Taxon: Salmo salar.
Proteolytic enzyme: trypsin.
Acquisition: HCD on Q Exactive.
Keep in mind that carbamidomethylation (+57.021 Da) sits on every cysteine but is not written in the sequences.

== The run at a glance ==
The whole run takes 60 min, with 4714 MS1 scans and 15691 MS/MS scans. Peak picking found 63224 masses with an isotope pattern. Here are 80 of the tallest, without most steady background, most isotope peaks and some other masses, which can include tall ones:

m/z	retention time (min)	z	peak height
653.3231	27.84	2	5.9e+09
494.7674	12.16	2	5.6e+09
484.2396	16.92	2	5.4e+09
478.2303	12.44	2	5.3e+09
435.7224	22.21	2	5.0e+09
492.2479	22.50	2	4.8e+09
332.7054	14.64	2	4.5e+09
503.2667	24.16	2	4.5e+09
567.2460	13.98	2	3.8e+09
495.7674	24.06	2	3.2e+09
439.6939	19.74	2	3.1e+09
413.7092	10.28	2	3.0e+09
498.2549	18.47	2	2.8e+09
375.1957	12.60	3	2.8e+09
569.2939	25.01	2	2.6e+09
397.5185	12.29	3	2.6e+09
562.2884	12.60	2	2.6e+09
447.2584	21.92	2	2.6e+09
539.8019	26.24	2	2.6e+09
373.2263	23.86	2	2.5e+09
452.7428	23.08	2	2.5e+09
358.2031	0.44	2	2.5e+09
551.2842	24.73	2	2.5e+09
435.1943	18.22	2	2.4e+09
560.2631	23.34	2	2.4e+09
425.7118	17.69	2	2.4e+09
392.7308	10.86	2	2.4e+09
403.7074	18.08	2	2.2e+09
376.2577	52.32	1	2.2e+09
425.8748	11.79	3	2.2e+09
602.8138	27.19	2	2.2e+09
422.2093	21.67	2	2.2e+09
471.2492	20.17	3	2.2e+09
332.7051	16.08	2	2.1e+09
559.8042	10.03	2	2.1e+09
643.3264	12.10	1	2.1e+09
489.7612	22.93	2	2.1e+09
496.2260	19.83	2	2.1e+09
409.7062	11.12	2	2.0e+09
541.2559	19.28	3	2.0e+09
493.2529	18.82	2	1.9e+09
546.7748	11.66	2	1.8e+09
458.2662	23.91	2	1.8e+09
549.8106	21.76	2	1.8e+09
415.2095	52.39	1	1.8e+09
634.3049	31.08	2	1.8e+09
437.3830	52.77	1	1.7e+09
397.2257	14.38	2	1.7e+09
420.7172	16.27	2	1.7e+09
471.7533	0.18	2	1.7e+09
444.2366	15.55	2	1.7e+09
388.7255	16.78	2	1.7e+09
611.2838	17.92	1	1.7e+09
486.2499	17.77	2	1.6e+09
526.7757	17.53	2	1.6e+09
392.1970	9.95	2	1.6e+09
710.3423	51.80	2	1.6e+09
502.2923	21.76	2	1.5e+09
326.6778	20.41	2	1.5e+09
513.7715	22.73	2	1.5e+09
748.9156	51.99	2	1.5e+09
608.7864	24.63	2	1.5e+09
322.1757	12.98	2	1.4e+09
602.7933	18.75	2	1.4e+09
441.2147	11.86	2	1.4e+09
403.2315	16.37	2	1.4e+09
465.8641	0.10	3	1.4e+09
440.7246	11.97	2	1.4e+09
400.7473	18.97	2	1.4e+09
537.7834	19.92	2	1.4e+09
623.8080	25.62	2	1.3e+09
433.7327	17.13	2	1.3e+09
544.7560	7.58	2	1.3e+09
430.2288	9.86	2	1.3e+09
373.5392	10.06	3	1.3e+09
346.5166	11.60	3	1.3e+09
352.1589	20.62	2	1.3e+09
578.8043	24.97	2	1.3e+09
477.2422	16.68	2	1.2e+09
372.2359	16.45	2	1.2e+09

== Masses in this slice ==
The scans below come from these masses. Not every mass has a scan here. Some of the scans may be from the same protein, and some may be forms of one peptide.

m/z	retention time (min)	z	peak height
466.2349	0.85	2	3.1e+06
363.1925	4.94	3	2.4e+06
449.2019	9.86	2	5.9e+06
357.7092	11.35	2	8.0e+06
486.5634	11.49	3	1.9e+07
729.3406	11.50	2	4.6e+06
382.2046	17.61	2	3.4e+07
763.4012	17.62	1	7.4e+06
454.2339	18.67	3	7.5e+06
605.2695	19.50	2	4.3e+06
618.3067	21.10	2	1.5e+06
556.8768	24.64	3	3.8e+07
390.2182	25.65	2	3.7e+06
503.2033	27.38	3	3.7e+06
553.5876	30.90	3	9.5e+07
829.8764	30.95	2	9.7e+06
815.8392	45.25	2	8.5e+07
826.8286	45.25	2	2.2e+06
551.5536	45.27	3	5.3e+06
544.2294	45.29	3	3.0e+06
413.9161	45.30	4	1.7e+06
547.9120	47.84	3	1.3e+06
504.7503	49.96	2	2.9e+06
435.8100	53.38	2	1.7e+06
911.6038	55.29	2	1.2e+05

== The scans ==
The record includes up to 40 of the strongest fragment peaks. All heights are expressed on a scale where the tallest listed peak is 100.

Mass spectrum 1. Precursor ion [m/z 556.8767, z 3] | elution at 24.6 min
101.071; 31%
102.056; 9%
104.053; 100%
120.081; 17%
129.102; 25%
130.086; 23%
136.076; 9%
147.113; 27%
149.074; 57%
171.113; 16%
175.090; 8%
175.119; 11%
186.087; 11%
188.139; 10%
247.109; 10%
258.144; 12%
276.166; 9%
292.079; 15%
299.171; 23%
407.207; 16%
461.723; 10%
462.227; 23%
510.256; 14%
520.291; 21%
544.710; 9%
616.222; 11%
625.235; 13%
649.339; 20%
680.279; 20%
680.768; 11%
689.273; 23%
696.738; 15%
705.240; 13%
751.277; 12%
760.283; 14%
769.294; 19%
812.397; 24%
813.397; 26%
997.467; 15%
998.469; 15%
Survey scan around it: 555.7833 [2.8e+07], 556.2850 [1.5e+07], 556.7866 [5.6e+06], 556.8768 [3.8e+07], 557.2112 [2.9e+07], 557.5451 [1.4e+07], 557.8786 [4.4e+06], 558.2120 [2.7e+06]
Candidates:
#1 MCAAEAAVSDDSFEK plus a calcium ion in place of two protons (+37.947 Da), site not determined 40%
#2 something else 60%
Source protein: Albumin 1 (alb1, P21848), if the peptide is right
Fragment ions:
Imm-M 104.053
y1 147.113
y1-H2O 129.102
y1-NH3 130.086
y13 2+ 689.273
y13-H2O 2+ 680.279
y14 2+ 769.294
Imm-F 120.081
internal-AV 171.113
b2 292.079
y4 510.256
y14-H2O 2+ 760.283
y2-H2O 258.144
y13-NH3 2+ 680.768
Imm-E 102.056

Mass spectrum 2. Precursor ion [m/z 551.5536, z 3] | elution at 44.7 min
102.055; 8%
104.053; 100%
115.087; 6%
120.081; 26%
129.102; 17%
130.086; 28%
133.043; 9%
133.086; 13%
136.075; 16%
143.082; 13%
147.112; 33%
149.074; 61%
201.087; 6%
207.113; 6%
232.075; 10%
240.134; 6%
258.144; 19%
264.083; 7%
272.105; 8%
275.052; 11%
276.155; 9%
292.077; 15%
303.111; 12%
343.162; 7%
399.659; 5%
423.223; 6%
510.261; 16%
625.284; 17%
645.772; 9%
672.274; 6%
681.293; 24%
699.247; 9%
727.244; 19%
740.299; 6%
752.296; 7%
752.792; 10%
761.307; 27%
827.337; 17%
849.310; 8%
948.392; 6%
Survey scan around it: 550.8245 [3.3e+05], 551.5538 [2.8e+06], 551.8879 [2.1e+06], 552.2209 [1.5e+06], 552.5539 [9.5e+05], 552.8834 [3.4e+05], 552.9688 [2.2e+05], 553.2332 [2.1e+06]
Candidates:
#1 MCAAEAAVSDDSFEK with a sodium ion in place of a proton (+21.982 Da) (unlocalised) 90%
Source protein: Albumin 1 (alb1, P21848)
Fragment ions:
Imm-M 104.053
y1 147.112
y1-NH3 130.086
y14 2+ 761.307
Imm-F 120.081
y13 2+ 681.293
y2-H2O 258.144
b7 727.244
y5 625.284
y1-H2O 129.102
y7 827.337
y4 510.261
b2 292.077
internal-AA 143.082
internal-CAA 303.111
internal-CA 232.075
y14-NH3 2+ 752.792
Imm-C(cam) 133.043
y2 276.155
y12 2+ 645.772
Imm-E 102.055
y14-H2O 2+ 752.296
a2 264.083
internal-AA-CO 115.087
y6 740.299
y3 423.223

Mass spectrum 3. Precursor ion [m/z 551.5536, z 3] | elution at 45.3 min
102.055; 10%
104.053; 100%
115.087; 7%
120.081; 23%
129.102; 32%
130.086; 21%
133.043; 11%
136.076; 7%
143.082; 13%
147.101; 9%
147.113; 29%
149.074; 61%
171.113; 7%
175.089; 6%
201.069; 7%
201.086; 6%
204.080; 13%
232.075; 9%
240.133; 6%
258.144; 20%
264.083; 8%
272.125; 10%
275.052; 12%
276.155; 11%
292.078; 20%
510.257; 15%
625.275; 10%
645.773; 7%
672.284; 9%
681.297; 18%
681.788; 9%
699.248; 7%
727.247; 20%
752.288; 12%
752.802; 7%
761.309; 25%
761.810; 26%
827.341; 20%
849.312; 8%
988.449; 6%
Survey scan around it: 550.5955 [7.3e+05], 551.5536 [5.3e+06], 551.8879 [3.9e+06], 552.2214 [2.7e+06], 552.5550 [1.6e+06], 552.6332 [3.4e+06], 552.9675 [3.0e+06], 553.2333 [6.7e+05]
Same precursor as scan 2. A modification may sit on another residue here, which would move the fragments between the two sites. The peaks in common include scan 2's b2, y1, y2, y4, y5, y12 2+, y13 2+ and y14 2+.
Candidates:
#1 MCAAEAAVSDDSFEK, carrying a sodium ion in place of a proton (+21.982 Da) at an undetermined site 90%
Source protein: Albumin 1 (alb1, P21848)
Fragment ions:
Imm-M 104.053
y1-H2O 129.102
y1 147.113
y14 2+ 13C 761.810
y14 2+ 761.309
Imm-F 120.081
y1-NH3 130.086
b2 292.078
y2-H2O 258.144
y13 2+ 681.297
y4 510.257
internal-AA 143.082
internal-CA-CO 204.080
Imm-C(cam) 133.043
y2 276.155
y5 625.275
internal-AAE 272.125
Imm-E 102.055
internal-CA 232.075
y13-H2O 2+ 672.284
y7 849.312
a2 264.083
y14-NH3 2+ 752.802
y12 2+ 645.773
internal-AA-CO 115.087
internal-AV 171.113
internal-AE 201.086

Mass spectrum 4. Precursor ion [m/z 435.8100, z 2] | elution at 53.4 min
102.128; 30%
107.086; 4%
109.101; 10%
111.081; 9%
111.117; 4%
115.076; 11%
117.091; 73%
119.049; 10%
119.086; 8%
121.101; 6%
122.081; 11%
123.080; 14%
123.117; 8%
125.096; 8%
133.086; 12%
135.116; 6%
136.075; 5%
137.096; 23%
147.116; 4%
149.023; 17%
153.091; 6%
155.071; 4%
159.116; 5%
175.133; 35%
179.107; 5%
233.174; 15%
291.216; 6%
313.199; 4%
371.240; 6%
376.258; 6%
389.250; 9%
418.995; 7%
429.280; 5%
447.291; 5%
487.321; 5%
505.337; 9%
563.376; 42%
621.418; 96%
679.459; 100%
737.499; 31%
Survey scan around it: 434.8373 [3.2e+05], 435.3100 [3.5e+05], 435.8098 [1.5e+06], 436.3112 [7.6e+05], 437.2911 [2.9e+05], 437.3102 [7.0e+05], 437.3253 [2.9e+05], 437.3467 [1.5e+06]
Candidates: no peptide assigned

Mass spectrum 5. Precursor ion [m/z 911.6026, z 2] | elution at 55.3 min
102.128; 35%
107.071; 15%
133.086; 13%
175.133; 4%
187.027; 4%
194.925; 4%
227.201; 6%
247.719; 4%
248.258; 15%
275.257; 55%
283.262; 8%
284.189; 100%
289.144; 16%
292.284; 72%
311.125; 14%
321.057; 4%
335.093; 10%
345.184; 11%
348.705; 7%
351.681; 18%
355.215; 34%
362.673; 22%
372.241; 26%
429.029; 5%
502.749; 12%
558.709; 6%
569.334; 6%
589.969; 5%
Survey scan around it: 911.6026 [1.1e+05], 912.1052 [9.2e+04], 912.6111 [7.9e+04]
Candidates: not identified

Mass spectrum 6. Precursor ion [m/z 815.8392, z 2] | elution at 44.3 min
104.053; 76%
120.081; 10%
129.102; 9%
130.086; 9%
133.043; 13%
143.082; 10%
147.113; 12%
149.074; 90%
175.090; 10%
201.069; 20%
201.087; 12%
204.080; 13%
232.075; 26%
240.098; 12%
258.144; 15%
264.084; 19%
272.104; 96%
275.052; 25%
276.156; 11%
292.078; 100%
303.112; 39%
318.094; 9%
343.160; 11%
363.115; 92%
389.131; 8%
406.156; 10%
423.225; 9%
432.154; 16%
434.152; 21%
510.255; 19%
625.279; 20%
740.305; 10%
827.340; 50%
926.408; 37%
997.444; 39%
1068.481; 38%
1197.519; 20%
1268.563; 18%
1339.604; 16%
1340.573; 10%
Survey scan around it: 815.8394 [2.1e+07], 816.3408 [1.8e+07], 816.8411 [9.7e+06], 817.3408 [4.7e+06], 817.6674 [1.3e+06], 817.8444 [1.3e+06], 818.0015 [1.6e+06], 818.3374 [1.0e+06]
Relative to scan 2, this peptide measures about 21.98 Da lighter. The peaks in common include that scan's b2, y1, y2, y3, y4, y5, y6 and y7.
Candidates:
#1 MCAAEAAVSDDSFEK 99%
Source protein: Albumin 1 (alb1, P21848)
Fragment ions:
b2 292.078
b3 363.115
Imm-M 104.053
y7 827.340
internal-CAA 303.112
y9 997.444
y10 1068.481
y8 926.408
internal-CA 232.075
b4 434.152
y5 625.279
y11 1197.519
a2 264.084
y4 510.255
y12 1268.563
internal-CAAE 432.154
y13 1339.604
y2-H2O 258.144
Imm-C(cam) 133.043
internal-CA-CO 204.080
internal-AE 201.087
y1 147.113
internal-AAEA 343.160
y2 276.156
y6 740.305
Imm-F 120.081
a4 406.156
internal-AA 143.082
y1-H2O 129.102
y1-NH3 130.086
internal-SDD 318.094
y3 423.225

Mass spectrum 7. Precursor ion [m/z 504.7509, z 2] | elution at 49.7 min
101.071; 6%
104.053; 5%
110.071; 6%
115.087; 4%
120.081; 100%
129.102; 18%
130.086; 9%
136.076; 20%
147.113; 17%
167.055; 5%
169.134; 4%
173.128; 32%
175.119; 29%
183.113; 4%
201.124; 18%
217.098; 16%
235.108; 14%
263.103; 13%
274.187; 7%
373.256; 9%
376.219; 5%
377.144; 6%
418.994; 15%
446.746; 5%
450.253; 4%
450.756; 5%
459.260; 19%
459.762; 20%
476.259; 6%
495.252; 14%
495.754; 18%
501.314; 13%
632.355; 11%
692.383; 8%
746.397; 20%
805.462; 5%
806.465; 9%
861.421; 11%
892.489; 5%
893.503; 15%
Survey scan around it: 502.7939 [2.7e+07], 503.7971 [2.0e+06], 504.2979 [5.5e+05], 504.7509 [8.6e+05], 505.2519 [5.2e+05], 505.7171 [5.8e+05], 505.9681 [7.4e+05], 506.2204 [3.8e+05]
Candidates:
#1 FDNMQVVR 99%
Source protein: Olfactomedin-4 (LOC106573648, A0A1S3MMF4)
Fragment ions:
Imm-F 120.081
y1 175.119
y6 746.397
a2 235.108
y4 501.314
b2 263.103
y7 861.421
y5 632.355
y3 373.256
y2 274.187
Imm-Q 101.071
b3 377.144
Imm-M 104.053

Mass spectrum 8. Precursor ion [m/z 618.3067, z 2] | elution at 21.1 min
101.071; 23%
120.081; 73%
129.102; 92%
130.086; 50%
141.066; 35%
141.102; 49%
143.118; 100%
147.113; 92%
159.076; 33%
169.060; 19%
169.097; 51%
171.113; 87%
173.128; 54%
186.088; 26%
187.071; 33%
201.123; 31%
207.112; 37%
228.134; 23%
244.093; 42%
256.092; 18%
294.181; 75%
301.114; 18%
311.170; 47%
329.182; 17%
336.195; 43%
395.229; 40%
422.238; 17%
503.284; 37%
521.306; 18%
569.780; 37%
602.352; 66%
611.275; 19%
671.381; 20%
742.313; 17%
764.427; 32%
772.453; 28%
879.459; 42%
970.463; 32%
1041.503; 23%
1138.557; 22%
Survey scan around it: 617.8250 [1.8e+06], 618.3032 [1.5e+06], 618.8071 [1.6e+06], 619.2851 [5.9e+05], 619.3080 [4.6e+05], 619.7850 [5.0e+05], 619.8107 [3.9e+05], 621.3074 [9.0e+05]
Candidates:
#1 PPASGSNMVTFK 99%
Source protein: Transferrin receptor protein 1 (tfr1a, A0A1S3QWQ7)
Fragment ions:
y1-H2O 129.102
y1 147.113
y2 294.181
Imm-F 120.081
y1-NH3 130.086
y3 395.229
y11 2+ 569.780
y9 970.463
y10 1041.503
y11 1138.557
b7 611.275
b8 742.313

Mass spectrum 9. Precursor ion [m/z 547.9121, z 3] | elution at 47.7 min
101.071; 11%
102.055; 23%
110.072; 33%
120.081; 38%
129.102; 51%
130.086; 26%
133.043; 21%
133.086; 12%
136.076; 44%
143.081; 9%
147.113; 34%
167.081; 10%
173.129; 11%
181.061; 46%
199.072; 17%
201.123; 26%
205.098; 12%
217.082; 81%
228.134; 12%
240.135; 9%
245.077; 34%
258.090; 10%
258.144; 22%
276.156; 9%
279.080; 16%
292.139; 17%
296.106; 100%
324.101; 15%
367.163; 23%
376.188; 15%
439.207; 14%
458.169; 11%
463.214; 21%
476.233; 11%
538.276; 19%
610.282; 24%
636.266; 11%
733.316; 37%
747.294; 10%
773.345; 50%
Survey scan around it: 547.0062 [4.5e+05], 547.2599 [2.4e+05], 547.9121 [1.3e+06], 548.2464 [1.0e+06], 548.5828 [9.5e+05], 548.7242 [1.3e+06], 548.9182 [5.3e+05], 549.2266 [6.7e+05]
Candidates:
#1 DEQ[Ammonia-loss]GHFVLPCAEEK 35%
#2 something else 65%
Source protein: Albumin 1 (alb1, P21848), if the peptide is right
Fragment ions:
a2 217.082
y1-H2O 129.102
Imm-F 120.081
y6 733.316
y1 147.113
b2 245.077
Imm-H 110.072
y1-NH3 130.086
Imm-E 102.055
y6 2+ 367.163
y2-H2O 258.144
Imm-C(cam) 133.043
internal-PCAE 458.169
y4 476.233
y5 636.266
y2 276.156

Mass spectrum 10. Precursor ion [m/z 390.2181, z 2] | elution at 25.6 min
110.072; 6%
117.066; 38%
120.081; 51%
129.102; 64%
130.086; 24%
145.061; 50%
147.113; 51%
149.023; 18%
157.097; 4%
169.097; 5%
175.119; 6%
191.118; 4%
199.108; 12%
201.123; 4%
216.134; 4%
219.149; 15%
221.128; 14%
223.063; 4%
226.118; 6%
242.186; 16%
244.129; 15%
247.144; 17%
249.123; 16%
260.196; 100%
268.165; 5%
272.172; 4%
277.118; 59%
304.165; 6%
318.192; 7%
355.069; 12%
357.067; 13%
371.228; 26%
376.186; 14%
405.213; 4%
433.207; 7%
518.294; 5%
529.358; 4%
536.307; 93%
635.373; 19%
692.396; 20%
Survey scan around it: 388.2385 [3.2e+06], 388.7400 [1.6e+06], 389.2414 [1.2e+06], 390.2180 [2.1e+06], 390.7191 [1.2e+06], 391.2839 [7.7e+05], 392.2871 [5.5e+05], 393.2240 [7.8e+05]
Candidates:
#1 SGVFELK 98%
Source protein: Delta-like protein (LOC106580764, A0A1S3NQZ3)
Fragment ions:
y2 260.196
y4 536.307
y1-H2O 129.102
internal-FE 277.118
Imm-F 120.081
y1 147.113
b2 145.061
a2 117.066
y3-H2O 371.228
y1-NH3 130.086
y6 692.396
y5 635.373
internal-VF 247.144
internal-FE-CO 249.123
y2-H2O 242.186
internal-VF-CO 219.149
b3 244.129
internal-VFE 376.186
internal-GVFE 433.207
y5 2+ 318.192
b3-H2O 226.118
internal-GVF 304.165
y4-H2O 518.294
internal-GV 157.097
a3 216.134

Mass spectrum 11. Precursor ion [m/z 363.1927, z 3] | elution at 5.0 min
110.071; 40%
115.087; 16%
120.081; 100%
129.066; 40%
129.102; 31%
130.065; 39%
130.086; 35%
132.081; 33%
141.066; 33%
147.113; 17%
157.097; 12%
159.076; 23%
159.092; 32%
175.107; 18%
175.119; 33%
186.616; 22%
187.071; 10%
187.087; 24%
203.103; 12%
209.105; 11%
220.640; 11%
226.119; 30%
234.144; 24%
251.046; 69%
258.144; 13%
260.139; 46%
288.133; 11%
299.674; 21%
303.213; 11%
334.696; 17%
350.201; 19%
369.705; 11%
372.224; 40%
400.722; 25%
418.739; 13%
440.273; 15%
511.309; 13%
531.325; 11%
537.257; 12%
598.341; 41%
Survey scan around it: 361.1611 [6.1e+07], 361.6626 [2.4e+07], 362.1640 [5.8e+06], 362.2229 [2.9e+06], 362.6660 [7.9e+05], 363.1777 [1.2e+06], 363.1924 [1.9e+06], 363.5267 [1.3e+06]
Candidates:
#1 TWTTSAHKR 99%
Source protein: Olfactomedin-4 (LOC106573648, A0A1S3MMF4)
Fragment ions:
a2 260.139
y5 598.341
Imm-H 110.071
y1 175.119
Imm-W 159.092
y7 2+ 400.722
y5 2+ 299.674
y6 2+ 350.201
y3 440.273
y4 511.309
y2 303.213
b2 288.133
y3 2+ 220.640

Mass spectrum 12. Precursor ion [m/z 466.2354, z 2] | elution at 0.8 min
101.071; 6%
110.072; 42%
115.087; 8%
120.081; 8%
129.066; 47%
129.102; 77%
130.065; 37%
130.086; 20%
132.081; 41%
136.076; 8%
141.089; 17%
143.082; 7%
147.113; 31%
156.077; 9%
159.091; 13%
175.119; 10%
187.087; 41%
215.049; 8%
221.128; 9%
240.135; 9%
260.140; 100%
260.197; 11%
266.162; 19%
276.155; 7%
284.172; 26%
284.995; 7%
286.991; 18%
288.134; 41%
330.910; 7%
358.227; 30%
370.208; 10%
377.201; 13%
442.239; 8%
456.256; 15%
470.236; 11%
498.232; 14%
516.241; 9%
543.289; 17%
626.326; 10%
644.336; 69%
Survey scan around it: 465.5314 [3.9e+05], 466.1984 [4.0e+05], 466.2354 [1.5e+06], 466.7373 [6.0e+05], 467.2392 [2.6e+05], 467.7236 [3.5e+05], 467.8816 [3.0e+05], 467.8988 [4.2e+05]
Relative to scan 11, this peptide measures about 156.10 Da lighter. Shared peaks include scan 11's b2. Shifted by that mass: that scan's y2 to 147.113 (y1 here), y3 to 284.172 (y2 here), y5 to 442.239 (y4 here).
Candidates:
#1 TWTTSAHK 99%
Source protein: Olfactomedin-4 (LOC106573648, A0A1S3MMF4)
Fragment ions:
a2 260.140
y1-H2O 129.102
y6 644.336
Imm-H 110.072
b2 288.134
y1 147.113
y2 284.172
y1-NH3 130.086
y2-H2O 266.162
y5 543.289
Imm-W 159.091
y6-H2O 626.326
y4 442.239

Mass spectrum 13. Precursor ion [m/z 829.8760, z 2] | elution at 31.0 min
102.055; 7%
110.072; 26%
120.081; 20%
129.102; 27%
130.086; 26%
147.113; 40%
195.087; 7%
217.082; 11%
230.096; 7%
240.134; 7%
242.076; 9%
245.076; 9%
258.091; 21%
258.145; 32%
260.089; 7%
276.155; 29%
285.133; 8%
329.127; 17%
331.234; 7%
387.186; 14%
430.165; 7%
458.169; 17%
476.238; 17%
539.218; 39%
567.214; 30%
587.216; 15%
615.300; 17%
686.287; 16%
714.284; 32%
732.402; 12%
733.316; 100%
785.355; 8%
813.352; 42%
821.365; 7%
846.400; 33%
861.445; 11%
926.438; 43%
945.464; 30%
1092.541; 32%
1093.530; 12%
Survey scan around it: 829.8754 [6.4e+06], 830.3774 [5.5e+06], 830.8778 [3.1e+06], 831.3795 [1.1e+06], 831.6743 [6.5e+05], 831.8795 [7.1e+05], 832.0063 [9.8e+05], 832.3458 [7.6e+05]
Candidates:
#1 DEQGHFVLPCAEEK 99%
Source protein: Albumin 1 (alb1, P21848)
Fragment ions:
y6 733.316
b8 926.438
b7 813.352
y1 147.113
a5 539.218
y7 846.400
y2-H2O 258.145
y9 1092.541
b6 714.284
y8 945.464
b5 567.214
y2 276.155
y1-H2O 129.102
y1-NH3 130.086
Imm-H 110.072
internal-PC 258.091
Imm-F 120.081
y4 476.238
internal-PCA 329.127
y10 2+ 615.300
internal-PCAE 458.169
a6 686.287
internal-PCAEE 587.216
y3-H2O 387.186
a2 217.082
b2 245.076
internal-HF 285.133
a7 785.355
Imm-E 102.055
internal-GH 195.087
precursor-NH3 2+ 821.365
internal-PC-CO 230.096

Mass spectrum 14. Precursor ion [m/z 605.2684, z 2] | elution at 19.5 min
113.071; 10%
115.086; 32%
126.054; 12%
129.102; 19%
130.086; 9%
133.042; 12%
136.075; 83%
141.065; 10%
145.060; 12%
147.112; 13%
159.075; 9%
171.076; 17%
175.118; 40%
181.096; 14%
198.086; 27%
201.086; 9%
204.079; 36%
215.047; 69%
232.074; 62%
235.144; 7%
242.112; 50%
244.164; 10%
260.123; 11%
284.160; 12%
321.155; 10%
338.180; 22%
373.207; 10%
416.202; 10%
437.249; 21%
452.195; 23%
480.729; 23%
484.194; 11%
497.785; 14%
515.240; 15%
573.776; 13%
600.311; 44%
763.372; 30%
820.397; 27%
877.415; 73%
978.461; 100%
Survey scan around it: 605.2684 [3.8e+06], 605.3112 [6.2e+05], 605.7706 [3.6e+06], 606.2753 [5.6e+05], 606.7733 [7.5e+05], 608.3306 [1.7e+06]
Candidates:
#1 ACTGGYYVYR 99%
Source protein: Oncoprotein-induced transcript 3 protein (oit3, A0ABM3DHJ1)
Fragment ions:
y8 978.461
Imm-Y 136.075
y7 877.415
b2 232.074
y4 600.311
y1 175.118
a2 204.079
y5 763.372
y6 820.397
y8-H2O 2+ 480.729
y2 338.180
y3 437.249
Imm-C(cam) 133.042
internal-TG-H2O 141.065
y2-NH3 321.155
internal-TG 159.075

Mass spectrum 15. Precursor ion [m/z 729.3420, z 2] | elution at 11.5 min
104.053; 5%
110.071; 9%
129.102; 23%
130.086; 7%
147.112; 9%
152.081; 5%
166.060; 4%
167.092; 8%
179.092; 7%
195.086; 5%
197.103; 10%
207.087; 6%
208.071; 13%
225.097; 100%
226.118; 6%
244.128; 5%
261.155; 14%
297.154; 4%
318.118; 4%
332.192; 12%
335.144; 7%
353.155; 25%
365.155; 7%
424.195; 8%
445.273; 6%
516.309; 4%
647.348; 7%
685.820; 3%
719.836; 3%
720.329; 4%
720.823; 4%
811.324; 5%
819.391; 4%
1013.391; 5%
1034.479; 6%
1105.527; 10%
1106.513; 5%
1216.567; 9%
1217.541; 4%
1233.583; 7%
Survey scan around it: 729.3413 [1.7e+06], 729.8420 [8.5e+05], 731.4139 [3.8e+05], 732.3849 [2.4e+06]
Candidates:
#1 SHQAGSAGDMALANK 99%
Source protein: Transferrin receptor protein 1 (tfr1a, A0A1S3QWQ7)
Fragment ions:
b2 225.097
b3 353.155
y1-H2O 129.102
y2 261.155
y3 332.192
y12 1105.527
a2 197.103
y13-NH3 1216.567
Imm-H 110.071
y1 147.112
b4 424.195
y13 1233.583
y6 647.348
y1-NH3 130.086
b3-H2O 335.144
b2-H2O 207.087
y4 445.273
y11 1034.479
b9 811.324
y2-NH3 244.128
b11 1013.391
Imm-M 104.053
y5 516.309
precursor-NH3 2+ 720.823
precursor-H2O 2+ 720.329
y8 819.391
y14 2+ 685.820

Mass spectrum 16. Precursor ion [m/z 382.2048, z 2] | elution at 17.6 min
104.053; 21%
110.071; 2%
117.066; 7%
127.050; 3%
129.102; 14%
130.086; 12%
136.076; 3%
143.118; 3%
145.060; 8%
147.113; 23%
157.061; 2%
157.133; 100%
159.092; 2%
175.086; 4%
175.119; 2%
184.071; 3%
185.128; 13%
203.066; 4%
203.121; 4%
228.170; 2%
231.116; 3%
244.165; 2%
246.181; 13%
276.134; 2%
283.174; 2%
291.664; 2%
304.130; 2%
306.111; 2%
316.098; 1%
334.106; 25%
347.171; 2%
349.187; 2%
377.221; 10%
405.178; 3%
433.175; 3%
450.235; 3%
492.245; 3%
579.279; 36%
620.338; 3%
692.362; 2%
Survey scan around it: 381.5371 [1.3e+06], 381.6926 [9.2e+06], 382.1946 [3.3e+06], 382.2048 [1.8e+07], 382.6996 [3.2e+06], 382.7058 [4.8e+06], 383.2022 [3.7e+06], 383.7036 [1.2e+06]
Candidates:
#1 AISDMVK 99%
Source protein: Transferrin receptor protein 1 (tfr1a, A0A1S3QWQ7)
Fragment ions:
a2 157.133
y5 579.279
internal-SDM 334.106
y1 147.113
Imm-M 104.053
y1-H2O 129.102
y2 246.181
b2 185.128
y1-NH3 130.086
y3 377.221
internal-SD 203.066
internal-MV-CO 203.121
internal-SDMV 433.175
y4 492.245
internal-MV 231.116
y6 692.362
a3 244.165
y2-H2O 228.170
internal-SDM-H2O 316.098

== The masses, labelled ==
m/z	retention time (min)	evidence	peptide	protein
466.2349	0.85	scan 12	TWTTSAHK	Olfactomedin-4 (A0A1S3MMF4)
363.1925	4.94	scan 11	TWTTSAHKR	Olfactomedin-4 (A0A1S3MMF4)
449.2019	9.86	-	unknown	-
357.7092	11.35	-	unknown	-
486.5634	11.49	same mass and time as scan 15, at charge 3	SHQAGSAGDMALANK	tfr1a
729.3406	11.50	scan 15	SHQAGSAGDMALANK	tfr1a
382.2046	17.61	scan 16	AISDMVK	tfr1a
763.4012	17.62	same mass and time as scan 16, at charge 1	AISDMVK	tfr1a
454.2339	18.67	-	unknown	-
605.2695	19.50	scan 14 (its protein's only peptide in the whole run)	ACTGGYYVYR	oit3 (rests on one peptide)
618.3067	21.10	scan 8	PPASGSNMVTFK	tfr1a
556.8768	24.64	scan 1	MCAAEAAVSDDSFEK and a calcium ion in place of two protons (+37.947 Da), position not fixed by the fragments (only a guess)	alb1, if the peptide is right
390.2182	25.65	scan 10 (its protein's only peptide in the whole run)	SGVFELK	Delta-like protein (A0A1S3NQZ3) (rests on one peptide)
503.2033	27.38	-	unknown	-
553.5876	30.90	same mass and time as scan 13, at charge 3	DEQGHFVLPCAEEK	alb1
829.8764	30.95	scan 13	DEQGHFVLPCAEEK	alb1
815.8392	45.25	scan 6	MCAAEAAVSDDSFEK	alb1
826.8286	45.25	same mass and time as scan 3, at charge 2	MCAAEAAVSDDSFEK plus a sodium ion in place of a proton (+21.982 Da), site not determined	alb1
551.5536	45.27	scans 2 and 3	MCAAEAAVSDDSFEK + a sodium ion in place of a proton (+21.982 Da) (site open)	alb1
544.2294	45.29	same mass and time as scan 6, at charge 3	MCAAEAAVSDDSFEK	alb1
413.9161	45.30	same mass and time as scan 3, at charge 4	MCAAEAAVSDDSFEK with a sodium ion in place of a proton (+21.982 Da); the site is not settled	alb1
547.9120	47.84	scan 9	DEQ[Ammonia-loss]GHFVLPCAEEK (only a guess)	alb1, if the peptide is right
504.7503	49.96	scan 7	FDNMQVVR	Olfactomedin-4 (A0A1S3MMF4)
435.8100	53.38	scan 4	unknown	-
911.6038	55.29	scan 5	unknown	-

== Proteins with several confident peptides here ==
- Scans 2, 3, 6 and 13: 2 peptides of Albumin 1 (alb1, P21848). These scans cover residues 413-427 and 462-475 of its 608 residues. Scans 1 and 9 may belong here too.
- Scans 7, 11 and 12: 3 peptides of Olfactomedin-4 (LOC106573648, A0A1S3MMF4). These scans cover residues 147-154 and 374-382 of its 461 residues.
- Scans 8, 15 and 16: 3 peptides of Transferrin receptor protein 1 (tfr1a, A0A1S3QWQ7). These scans cover residues 159-173, 197-208 and 430-436 of its 771 residues.